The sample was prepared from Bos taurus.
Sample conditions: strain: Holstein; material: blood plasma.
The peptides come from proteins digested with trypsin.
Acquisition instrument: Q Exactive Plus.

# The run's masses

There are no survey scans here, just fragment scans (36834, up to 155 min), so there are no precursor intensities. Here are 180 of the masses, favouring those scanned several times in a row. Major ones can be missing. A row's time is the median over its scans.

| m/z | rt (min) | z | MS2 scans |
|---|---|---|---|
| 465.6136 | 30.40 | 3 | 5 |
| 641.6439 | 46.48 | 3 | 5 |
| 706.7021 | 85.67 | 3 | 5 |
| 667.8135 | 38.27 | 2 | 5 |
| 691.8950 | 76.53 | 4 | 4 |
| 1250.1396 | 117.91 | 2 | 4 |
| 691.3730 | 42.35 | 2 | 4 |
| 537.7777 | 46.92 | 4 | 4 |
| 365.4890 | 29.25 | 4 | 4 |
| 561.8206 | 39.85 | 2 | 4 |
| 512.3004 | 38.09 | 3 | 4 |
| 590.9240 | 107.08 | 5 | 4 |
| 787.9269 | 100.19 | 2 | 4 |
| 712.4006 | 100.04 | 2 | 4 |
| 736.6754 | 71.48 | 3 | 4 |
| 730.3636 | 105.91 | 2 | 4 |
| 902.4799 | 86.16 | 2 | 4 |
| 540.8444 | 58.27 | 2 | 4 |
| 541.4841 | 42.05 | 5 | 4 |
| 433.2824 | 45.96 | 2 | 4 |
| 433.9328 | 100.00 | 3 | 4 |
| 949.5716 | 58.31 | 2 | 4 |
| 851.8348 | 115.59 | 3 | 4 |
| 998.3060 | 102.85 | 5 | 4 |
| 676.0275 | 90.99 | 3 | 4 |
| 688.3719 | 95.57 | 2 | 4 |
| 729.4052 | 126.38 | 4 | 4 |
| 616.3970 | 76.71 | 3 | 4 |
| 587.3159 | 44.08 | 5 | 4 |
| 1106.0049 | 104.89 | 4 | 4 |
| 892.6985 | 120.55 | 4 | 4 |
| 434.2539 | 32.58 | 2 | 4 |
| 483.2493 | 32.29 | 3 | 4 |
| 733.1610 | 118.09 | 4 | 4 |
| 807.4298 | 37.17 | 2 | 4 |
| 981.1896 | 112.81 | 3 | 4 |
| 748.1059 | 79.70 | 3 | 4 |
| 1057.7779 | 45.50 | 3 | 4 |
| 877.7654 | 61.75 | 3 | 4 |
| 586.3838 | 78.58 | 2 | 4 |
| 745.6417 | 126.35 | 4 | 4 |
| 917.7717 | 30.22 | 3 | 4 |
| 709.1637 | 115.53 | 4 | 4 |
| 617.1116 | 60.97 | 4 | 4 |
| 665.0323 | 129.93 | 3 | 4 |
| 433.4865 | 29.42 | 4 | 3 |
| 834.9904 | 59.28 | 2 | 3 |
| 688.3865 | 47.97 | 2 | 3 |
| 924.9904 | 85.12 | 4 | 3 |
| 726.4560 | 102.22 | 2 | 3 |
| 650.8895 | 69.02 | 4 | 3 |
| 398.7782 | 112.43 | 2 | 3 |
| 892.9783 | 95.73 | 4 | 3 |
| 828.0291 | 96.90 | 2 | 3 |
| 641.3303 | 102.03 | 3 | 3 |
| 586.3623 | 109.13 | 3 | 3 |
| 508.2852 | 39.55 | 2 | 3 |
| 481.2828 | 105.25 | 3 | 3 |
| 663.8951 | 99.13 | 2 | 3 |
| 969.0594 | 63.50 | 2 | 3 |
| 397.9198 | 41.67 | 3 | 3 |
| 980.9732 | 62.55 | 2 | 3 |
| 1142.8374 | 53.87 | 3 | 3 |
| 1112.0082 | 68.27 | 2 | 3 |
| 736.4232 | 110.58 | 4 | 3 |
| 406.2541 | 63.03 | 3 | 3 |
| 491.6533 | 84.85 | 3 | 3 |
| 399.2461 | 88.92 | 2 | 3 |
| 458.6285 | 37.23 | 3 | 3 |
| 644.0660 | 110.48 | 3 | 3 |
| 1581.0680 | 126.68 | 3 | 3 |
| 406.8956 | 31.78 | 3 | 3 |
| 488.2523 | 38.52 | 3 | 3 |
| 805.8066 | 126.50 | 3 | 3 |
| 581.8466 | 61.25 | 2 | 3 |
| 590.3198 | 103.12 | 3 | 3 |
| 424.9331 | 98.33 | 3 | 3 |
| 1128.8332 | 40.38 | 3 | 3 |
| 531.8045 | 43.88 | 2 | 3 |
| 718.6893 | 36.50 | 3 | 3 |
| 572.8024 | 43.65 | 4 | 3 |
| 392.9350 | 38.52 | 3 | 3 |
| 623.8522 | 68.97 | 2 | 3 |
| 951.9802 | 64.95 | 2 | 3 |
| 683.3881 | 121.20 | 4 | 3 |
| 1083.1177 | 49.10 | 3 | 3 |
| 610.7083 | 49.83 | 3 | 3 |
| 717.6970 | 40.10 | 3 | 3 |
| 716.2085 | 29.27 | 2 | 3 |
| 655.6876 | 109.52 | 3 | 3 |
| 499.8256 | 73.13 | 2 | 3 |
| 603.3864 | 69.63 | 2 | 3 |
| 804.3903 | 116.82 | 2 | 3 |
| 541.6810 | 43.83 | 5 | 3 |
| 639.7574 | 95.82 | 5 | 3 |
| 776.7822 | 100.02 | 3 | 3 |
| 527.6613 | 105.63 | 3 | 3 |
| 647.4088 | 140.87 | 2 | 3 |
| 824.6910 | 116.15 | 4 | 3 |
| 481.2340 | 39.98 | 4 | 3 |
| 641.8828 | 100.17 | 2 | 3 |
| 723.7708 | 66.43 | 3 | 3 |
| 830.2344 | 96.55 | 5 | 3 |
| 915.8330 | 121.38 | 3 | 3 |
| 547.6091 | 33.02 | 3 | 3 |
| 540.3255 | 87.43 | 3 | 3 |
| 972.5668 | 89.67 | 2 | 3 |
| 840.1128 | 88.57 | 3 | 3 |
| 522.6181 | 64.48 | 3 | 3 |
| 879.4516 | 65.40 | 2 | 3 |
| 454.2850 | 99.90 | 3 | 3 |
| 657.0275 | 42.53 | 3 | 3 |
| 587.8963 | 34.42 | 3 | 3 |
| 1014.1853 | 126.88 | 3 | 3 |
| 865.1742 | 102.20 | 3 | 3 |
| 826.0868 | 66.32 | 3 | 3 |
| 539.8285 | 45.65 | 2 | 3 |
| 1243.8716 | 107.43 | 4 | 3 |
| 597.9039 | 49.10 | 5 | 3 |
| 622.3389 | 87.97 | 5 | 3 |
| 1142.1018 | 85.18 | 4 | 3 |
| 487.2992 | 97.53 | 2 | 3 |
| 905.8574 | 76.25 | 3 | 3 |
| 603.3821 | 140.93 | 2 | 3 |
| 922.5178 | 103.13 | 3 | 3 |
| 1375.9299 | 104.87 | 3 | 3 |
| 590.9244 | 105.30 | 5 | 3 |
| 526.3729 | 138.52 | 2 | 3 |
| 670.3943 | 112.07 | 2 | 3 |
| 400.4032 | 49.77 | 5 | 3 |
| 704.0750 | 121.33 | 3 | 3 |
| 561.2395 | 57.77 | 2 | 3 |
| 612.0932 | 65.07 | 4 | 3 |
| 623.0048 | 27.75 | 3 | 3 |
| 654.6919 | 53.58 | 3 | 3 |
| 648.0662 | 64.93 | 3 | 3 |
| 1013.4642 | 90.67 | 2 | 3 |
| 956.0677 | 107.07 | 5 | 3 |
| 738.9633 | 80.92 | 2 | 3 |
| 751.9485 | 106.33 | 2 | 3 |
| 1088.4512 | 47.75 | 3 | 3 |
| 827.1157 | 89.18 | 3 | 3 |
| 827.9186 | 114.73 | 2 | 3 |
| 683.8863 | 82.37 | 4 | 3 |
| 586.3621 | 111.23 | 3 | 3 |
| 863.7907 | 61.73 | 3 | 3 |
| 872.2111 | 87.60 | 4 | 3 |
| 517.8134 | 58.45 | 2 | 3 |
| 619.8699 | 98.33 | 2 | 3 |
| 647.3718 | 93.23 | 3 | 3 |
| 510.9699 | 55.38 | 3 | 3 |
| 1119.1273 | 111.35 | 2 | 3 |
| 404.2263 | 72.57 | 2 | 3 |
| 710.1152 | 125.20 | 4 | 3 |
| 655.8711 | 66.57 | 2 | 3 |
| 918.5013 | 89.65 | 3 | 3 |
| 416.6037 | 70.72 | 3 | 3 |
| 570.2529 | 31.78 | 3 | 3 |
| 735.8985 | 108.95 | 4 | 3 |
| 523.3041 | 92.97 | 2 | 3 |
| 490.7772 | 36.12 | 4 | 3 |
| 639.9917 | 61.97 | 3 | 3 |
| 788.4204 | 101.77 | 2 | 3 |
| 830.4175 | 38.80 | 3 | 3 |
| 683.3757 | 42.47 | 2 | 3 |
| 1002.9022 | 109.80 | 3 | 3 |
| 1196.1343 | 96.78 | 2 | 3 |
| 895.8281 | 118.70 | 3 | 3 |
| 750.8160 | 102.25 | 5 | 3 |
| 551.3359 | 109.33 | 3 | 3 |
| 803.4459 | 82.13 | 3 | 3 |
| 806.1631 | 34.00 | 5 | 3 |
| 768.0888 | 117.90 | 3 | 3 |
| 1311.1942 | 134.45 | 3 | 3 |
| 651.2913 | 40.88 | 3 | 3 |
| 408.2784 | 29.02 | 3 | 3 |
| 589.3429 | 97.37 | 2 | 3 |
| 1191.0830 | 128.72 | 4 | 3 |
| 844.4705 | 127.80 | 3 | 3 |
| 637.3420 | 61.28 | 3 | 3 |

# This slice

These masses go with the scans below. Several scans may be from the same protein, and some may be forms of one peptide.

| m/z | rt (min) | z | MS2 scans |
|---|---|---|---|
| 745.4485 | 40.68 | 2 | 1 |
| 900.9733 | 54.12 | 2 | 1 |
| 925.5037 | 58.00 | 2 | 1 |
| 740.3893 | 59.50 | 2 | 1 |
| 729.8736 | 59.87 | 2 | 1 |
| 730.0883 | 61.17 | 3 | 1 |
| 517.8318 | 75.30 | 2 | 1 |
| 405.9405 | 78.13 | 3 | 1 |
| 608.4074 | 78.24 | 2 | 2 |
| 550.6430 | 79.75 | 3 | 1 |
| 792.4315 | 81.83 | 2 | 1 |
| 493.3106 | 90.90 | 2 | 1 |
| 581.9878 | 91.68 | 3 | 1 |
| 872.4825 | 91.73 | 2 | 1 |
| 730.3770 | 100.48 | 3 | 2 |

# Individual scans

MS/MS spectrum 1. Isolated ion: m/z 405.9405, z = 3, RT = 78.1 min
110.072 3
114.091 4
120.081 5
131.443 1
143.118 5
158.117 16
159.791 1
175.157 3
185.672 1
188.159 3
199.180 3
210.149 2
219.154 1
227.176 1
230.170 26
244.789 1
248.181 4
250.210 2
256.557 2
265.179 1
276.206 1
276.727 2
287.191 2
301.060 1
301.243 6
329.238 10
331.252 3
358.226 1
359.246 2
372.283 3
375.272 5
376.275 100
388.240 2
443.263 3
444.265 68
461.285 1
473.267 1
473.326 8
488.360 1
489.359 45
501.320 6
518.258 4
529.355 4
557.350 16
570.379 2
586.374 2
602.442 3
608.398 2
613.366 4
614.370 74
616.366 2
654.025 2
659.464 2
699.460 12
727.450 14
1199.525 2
Labelled peaks: LI-CO internal 199.180, LI internal 227.176, intact tag 230.170, a1 301.243, b1 329.238, y1-NH3 359.246, y1 376.275, b2 444.265, y2 489.359, a3 529.355, b3 557.350, a4 586.374, y3 602.442, b4 614.370, y4 659.464, a5 699.460, b5 727.450
Rank 1: (+229.16)-VDIGLIK(+229.16) (prob. 99%)
Source protein: Haptoglobin (HP, Q2TBU0)

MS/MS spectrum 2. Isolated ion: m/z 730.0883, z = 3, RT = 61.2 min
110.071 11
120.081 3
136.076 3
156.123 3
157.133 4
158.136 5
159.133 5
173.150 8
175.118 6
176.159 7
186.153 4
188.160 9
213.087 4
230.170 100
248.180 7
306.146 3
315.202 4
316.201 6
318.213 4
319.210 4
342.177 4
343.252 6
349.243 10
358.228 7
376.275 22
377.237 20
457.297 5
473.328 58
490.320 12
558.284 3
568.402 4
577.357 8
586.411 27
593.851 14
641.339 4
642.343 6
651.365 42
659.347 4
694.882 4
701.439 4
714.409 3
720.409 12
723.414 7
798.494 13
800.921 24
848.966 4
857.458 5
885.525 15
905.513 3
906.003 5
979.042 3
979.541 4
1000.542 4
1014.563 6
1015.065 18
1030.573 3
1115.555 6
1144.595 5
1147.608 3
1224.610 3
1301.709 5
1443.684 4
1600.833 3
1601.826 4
Labelled peaks: intact tag 230.170, y1 376.275, y2 473.328, y3-H2O 568.402, y3 586.411, y10-H2O(2+) 642.343, y4 701.439, y13(2+) 800.921, b12-H2O(2+) 848.966, y13 1600.833, b11 1601.826
Rank 1: (+229.16)-K(+229.16)LGEEAGDDIDIPK(+229.16) as its M+1 isotope (prob. 65%) or another sequence or form (prob. 35%)
Source protein: IQ calmodulin-binding motif-containing protein 1 (IQCB1, Q29RS3), if the peptide is right

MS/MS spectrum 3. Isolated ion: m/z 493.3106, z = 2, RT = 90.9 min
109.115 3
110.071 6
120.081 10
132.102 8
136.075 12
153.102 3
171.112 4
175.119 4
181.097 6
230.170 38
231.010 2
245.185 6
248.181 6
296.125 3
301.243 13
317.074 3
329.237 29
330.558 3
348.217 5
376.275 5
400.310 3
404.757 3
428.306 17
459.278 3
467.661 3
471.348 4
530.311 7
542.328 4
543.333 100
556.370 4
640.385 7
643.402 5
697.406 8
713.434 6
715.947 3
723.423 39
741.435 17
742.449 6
Labelled peaks: y1 132.102, intact tag 230.170, y2 245.185, a1 301.243, b1 329.237, a2 400.310, b2 428.306, b3 543.333, b4 640.385, a5 713.434, b5-H2O 723.423, b5 741.435
Rank 1: (+229.16)-VVDPTLL (prob. 99%)
Source protein: SERPINA10 protein (SERPINA10, A5PJ69)

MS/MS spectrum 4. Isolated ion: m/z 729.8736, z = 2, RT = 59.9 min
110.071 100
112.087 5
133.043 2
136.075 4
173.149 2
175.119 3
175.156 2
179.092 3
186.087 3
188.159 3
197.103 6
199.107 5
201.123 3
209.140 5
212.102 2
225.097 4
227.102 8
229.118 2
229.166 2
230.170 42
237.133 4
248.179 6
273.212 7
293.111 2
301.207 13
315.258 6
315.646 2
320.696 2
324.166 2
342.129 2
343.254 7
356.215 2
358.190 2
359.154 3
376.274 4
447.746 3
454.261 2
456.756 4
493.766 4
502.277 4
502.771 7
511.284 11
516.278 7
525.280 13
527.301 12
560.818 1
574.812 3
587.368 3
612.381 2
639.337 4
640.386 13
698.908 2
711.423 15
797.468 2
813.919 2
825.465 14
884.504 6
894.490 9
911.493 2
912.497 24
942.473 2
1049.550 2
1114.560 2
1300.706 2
Labelled peaks: Imm-H 110.071, Imm-Y 136.075, AN internal 186.087, SH-CO internal 197.103, PE-CO internal 199.107, VE-CO internal 201.123, HV-CO internal 209.140, SH internal 225.097, PE internal 227.102, VE internal 229.118, intact tag 230.170, HV internal 237.133, a1 273.212, y2-H2O 293.111, b1 301.207, SHV internal 324.166, b8-H2O(2+) 516.278, b8(2+) 525.280, b3 527.301, b9(2+) 574.812, b10(2+) 639.337, b4 640.386, b5 711.423, a6 797.468, b6 825.465, a7 884.504, b7-H2O 894.490, b7 912.497, b8 1049.550
Rank 1: (+229.16)-APEIANSHVEY (prob. 99%)
Source protein: Haptoglobin (HP, Q2TBU0)

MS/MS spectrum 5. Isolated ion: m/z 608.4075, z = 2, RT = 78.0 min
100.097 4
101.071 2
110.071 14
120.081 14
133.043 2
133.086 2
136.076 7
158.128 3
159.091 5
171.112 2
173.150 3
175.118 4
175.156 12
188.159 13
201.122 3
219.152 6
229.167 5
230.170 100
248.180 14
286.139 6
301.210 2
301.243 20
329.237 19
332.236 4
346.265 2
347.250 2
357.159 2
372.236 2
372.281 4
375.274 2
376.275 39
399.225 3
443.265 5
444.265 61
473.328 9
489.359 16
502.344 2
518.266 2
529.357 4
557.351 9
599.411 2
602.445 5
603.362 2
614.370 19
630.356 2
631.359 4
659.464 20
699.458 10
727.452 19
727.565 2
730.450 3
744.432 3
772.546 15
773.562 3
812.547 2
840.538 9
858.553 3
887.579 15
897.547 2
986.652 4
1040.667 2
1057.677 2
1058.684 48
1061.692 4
Same neutral mass as scan 1, in a different charge state and at about the same time. The peaks in common include scan 1's b2, b3, b4, b5, y1, y2, y3 and y4.
Labelled peaks: IG internal 171.112, intact tag 230.170, DIG internal 286.139, a1 301.243, b1 329.237, y1 376.275, DIGL internal 399.225, b2 444.265, y2 489.359, a3 529.357, b3 557.351, y3 602.445, b4 614.370, y4 659.464, a5 699.458, b5 727.452, y5 772.546, a6 812.547, b6 840.538, y6 887.579
Rank 1: (+229.16)-VDIGLIK(+229.16) (prob. 99%)
Source protein: Haptoglobin (HP, Q2TBU0)

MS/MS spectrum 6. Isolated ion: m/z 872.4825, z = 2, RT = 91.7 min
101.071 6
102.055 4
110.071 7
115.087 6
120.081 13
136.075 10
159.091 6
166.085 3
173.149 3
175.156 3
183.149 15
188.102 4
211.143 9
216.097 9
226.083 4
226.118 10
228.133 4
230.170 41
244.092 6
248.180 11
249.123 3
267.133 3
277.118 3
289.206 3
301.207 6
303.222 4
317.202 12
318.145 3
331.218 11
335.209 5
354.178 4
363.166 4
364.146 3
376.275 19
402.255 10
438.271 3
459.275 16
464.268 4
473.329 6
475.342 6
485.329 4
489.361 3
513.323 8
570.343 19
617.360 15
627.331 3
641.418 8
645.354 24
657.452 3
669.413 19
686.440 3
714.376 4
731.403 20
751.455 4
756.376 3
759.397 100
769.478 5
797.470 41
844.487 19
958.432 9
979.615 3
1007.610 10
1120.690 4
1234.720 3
Labelled peaks: Imm-Q 101.071, Imm-E 102.055, Imm-F 120.081, y1 166.085, intact tag 230.170, y2-H2O 249.123, y2 267.133, a1 289.206, b1 317.202, y3-H2O 363.166, y3-NH3 364.146, VQPI internal 438.271, a3 485.329, b3 513.323, b4 570.343, a5 641.418, b5 669.413, a6 769.478, b6 797.470, a8 979.615, b8 1007.610, b9 1120.690
Rank 1: (+229.16)-SPVGVQPILNENTF (prob. 90%)
Source protein: Haptoglobin (HP, Q2TBU0)

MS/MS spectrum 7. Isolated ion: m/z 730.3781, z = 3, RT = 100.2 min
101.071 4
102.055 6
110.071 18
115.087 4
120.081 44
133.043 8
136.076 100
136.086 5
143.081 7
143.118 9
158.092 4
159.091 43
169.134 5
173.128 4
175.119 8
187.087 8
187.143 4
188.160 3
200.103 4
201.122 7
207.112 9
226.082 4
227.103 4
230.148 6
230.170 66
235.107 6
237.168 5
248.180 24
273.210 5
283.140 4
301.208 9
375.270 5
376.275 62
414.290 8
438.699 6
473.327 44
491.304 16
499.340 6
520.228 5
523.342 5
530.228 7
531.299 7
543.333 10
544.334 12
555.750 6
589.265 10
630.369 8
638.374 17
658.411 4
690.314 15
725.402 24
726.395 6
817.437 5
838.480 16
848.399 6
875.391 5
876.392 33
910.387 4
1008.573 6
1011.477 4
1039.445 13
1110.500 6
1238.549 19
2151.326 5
Labelled peaks: Imm-E 102.055, AA-CO internal 115.087, Imm-F 120.081, Imm-Y 136.076, AA internal 143.081, Imm-W 159.091, LS-CO internal 173.128, AAG internal 200.103, LS internal 201.122, YA-CO internal 207.112, intact tag 230.170, YA internal 235.107, y1 376.275, y2 491.304, b3 589.265, y3 638.374, b4 690.314, y4 725.402, y5 838.480, a5 848.399, b5 876.392, y7 1008.573, b6 1039.445, b7 1110.500, b9 1238.549
Rank 1: (+229.16)-EDDTWYAAGILSFDK(+229.16) (prob. 99%)
Source protein: Haptoglobin (HP, Q2TBU0)

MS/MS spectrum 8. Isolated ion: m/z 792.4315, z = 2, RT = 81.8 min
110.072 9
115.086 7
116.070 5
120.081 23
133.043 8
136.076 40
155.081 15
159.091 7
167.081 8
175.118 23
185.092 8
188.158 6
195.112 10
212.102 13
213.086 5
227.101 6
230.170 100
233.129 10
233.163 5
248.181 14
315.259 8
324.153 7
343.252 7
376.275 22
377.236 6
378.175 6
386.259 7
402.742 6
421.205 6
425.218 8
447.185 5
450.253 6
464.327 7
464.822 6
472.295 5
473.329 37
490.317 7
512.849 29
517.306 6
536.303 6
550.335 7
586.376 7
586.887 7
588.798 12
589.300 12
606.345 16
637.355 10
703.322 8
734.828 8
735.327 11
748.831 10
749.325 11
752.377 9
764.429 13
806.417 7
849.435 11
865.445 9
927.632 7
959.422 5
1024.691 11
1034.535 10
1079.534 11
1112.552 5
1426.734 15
Labelled peaks: Imm-Y 136.076, y1 175.118, intact tag 230.170, a1 315.259, b1 343.252, b2 472.295, y4 550.335, b5 806.417, b7 1034.535, y9 1112.552
Rank 1: (+229.16)-IENGYVEYLVR (prob. 90%)
Source protein: Haptoglobin (HP, Q2TBU0)

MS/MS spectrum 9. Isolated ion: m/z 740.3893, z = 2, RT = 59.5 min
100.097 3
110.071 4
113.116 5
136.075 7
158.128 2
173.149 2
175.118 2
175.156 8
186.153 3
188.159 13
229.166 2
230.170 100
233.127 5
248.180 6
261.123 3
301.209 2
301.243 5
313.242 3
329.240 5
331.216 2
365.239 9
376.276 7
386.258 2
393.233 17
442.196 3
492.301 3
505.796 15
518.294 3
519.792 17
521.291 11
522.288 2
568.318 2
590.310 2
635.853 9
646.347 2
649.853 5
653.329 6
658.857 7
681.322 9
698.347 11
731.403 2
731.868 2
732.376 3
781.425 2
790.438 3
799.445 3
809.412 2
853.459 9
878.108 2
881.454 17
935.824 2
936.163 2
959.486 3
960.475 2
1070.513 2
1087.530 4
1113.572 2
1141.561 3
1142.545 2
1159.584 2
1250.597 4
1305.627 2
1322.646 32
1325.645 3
Labelled peaks: Imm-Y 136.075, intact tag 230.170, a1 365.239, b1 393.233, y3 442.196, b4(2+) 519.792, b2 521.291, b5(2+) 568.318, b6(2+) 649.853, a3 653.329, b3 681.322, prec-NH3(2+) 731.868, prec-NH3(2+) iso1 732.376, y4 799.445, y5 959.486, y6-NH3 1070.513, y6 1087.530
Rank 1: (+229.16)-YQC(+57.02)K(+229.16)PYY (prob. 99%)
Source protein: Haptoglobin (HP, Q2TBU0)

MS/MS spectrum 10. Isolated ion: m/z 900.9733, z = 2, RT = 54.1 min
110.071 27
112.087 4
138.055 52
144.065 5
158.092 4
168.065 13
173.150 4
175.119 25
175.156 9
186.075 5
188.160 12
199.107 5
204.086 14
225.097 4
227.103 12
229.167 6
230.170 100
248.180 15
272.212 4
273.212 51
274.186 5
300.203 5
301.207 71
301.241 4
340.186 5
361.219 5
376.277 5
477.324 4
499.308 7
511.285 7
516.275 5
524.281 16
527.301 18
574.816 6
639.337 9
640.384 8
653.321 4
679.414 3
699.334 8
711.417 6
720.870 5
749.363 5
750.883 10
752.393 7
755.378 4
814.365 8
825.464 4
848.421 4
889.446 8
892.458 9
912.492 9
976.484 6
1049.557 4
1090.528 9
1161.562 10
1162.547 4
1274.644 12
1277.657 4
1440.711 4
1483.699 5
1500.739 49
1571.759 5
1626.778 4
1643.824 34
Relative to scan 4, the neutral mass is about 342.20 Da heavier. Shared peaks include scan 4's b3, b4, b5, b6, b7, b8, b9(2+) and b10(2+).
Labelled peaks: Imm-H 110.071, Imm-R-NH3 112.087, y1-NH3 158.092, y1 175.119, PE-CO internal 199.107, SH internal 225.097, PE internal 227.103, intact tag 230.170, a1 273.212, y2 274.186, b1 301.207, PEI internal 340.186, y3 361.219, a3 499.308, b8-H2O(2+) 516.275, y4 524.281, b3 527.301, b9(2+) 574.816, b10(2+) 639.337, b4 640.384, y5 653.321, b5 711.417, b11(2+) 720.870, y13(2+) 750.883, y6 752.393, b12-H2O(2+) 755.378, b6 825.464, y7 889.446, prec-NH3(2+) 892.458, b7 912.492, y8 976.484, b8 1049.557, y9 1090.528, y10 1161.562, y11 1274.644, b10 1277.657, y13-NH3 1483.699, y13 1500.739
Rank 1: (+229.16)-APEIANSHVEYSVR (prob. 99%)
Source protein: Haptoglobin (HP, Q2TBU0)

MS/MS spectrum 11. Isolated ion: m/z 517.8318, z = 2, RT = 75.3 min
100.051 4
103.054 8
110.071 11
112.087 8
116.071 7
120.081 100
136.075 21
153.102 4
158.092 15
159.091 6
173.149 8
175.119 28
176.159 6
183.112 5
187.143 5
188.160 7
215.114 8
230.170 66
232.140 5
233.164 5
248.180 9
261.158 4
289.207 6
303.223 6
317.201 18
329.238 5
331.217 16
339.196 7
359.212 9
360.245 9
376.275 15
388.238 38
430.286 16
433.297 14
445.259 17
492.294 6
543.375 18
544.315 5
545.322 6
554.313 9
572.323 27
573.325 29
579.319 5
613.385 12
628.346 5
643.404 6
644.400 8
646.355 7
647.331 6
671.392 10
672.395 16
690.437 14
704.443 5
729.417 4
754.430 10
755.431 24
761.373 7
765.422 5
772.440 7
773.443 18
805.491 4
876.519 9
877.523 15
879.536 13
Labelled peaks: Imm-R-NH3 112.087, Imm-F 120.081, y1-NH3 158.092, y1 175.119, y2-NH3 215.114, intact tag 230.170, y2 232.140, a1 303.223, b1 331.217, b2 430.286, y4 492.294, b3 543.375, b4 690.437, y6 704.443
Rank 1: (+229.16)-TVLFLGR (prob. 99%)
Source protein: SERPINA10 protein (SERPINA10, A5PJ69)

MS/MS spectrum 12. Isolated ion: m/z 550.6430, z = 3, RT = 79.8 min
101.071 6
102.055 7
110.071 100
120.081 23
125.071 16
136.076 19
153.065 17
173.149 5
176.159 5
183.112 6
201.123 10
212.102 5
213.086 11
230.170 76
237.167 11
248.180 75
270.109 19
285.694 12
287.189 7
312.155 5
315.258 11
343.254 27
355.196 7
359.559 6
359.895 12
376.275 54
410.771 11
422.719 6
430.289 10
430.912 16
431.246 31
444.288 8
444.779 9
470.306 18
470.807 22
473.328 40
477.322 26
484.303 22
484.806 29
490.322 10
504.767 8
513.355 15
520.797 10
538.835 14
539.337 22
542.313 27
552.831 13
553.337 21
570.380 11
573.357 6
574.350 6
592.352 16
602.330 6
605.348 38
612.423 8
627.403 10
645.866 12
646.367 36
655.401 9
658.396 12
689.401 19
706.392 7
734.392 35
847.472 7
Labelled peaks: Imm-E 102.055, Imm-F 120.081, intact tag 230.170, a1 315.258, b1 343.254, y1 376.275, y2 477.322, b2 490.322, y3 592.352, b3 605.348, y4 689.401, a4 706.392, b4 734.392, b5 847.472
Rank 1: (+229.16)-LFDEINPDTK(+229.16) (prob. 99%)
Source protein: SERPINA10 protein (SERPINA10, A5PJ69)

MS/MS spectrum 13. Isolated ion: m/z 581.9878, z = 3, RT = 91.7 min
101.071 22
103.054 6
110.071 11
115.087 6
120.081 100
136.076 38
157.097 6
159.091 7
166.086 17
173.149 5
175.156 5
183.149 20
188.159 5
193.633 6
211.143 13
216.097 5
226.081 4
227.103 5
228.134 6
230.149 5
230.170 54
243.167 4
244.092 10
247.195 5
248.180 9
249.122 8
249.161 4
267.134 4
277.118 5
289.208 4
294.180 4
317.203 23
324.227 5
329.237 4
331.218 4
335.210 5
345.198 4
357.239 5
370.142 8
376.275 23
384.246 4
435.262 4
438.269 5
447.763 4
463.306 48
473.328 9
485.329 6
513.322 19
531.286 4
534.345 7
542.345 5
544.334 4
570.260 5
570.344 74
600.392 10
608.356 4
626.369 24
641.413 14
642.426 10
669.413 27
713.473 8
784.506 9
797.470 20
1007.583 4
The same neutral mass as scan 6, at another charge and at about the same time. The peaks in common include that scan's b1, b3, b4, b5, b6, y1 and y2.
Labelled peaks: Imm-Q 101.071, Imm-F 120.081, y1 166.086, intact tag 230.170, y2-H2O 249.122, y2 267.134, a1 289.208, b1 317.203, PIL internal 324.227, VQPI internal 438.269, a3 485.329, b3 513.322, a4 542.345, b4 570.344, a5 641.413, b5 669.413, b6 797.470
Rank 1: (+229.16)-SPVGVQPILNENTF (prob. 99%)
Source protein: Haptoglobin (HP, Q2TBU0)

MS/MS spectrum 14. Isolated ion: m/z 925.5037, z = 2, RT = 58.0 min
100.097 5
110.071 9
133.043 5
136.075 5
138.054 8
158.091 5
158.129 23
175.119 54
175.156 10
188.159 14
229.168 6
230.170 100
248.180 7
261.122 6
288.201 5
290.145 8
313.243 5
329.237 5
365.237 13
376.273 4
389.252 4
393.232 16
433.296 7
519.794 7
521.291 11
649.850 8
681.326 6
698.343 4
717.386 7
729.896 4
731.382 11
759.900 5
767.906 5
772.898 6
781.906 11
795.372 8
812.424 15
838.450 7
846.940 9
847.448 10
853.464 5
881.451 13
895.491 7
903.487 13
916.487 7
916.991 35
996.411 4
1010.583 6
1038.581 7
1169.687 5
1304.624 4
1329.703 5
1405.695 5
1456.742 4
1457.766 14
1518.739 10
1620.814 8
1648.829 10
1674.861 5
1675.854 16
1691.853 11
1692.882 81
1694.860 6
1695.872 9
Relative to scan 9, the neutral mass is about 370.23 Da heavier. Shared peaks include scan 9's b1, b2, b3 and b6(2+). Shifted by that mass: that scan's y3 to 812.424 (y6 here), y4 to 1169.687 (y7 here), y5 to 1329.703 (y8 here), y6 to 1457.766 (y9 here).
Labelled peaks: Imm-C(cam) 133.043, Imm-Y 136.075, y1-NH3 158.091, y1 175.119, intact tag 230.170, y2 288.201, a1 365.237, y3 389.252, b1 393.232, b2 521.291, b6(2+) 649.850, b3 681.326, y5-NH3 698.343, b7(2+) 731.382, b8-H2O(2+) 772.898, b8(2+) 781.906, y6 812.424, b9(2+) 838.450, prec-H2O(2+) 916.487, prec-NH3(2+) 916.991, a4 1010.583, b4 1038.581, y7 1169.687, y8 1329.703, y9 1457.766
Rank 1: (+229.16)-YQC(+57.02)K(+229.16)PYYTLR (prob. 99%)
Source protein: Haptoglobin (HP, Q2TBU0)

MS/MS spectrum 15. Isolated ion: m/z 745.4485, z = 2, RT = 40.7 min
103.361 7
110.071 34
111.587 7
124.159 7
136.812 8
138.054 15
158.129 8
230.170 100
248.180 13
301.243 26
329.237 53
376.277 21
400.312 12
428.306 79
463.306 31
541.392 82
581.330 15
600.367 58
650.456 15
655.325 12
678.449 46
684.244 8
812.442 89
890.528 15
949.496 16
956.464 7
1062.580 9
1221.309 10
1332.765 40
Labelled peaks: Imm-H 110.071, intact tag 230.170, a1 301.243, b1 329.237, y1 376.277, a2 400.312, b2 428.306, y2 463.306, b3 541.392, y8(2+) 581.330, y3 600.367, a4 650.456, b4 678.449, y5 812.442, b6 890.528, y6 949.496, y7 1062.580
Rank 1: (+229.16)-VVLHPDHSK(+229.16) (prob. 99%)
Source protein: Haptoglobin (HP, Q2TBU0)

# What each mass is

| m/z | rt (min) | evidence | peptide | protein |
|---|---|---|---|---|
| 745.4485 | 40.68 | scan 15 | (+229.16)-VVLHPDHSK(+229.16) | HP |
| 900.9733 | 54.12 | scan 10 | (+229.16)-APEIANSHVEYSVR | HP |
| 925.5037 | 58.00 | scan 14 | (+229.16)-YQC(+57.02)K(+229.16)PYYTLR | HP |
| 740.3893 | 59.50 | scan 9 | (+229.16)-YQC(+57.02)K(+229.16)PYY | HP |
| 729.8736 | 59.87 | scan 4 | (+229.16)-APEIANSHVEY | HP |
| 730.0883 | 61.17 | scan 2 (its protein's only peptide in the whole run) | (+229.16)-K(+229.16)LGEEAGDDIDIPK(+229.16) as its M+1 isotope (uncertain) | IQCB1, if the peptide is right (rests on one peptide) |
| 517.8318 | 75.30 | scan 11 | (+229.16)-TVLFLGR | SERPINA10 |
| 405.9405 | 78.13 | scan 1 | (+229.16)-VDIGLIK(+229.16) | HP |
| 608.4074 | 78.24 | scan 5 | (+229.16)-VDIGLIK(+229.16) | HP |
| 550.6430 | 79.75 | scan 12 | (+229.16)-LFDEINPDTK(+229.16) | SERPINA10 |
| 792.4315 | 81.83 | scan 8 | (+229.16)-IENGYVEYLVR | HP |
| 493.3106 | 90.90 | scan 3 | (+229.16)-VVDPTLL | SERPINA10 |
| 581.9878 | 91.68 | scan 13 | (+229.16)-SPVGVQPILNENTF | HP |
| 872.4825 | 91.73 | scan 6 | (+229.16)-SPVGVQPILNENTF | HP |
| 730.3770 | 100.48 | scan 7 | (+229.16)-EDDTWYAAGILSFDK(+229.16) | HP |

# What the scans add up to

- Scans 1, 4, 5, 6, 7, 8, 9, 10, 13, 14 and 15: 9 peptides of Haptoglobin (HP, Q2TBU0). These scans cover residues 33-46, 93-113, 231-246, 321-334 and 360-374 of its 401 residues.
- Scans 3, 11 and 12: 3 peptides of SERPINA10 protein (SERPINA10, A5PJ69). These scans cover residues 228-237 and 439-452 of its 452 residues.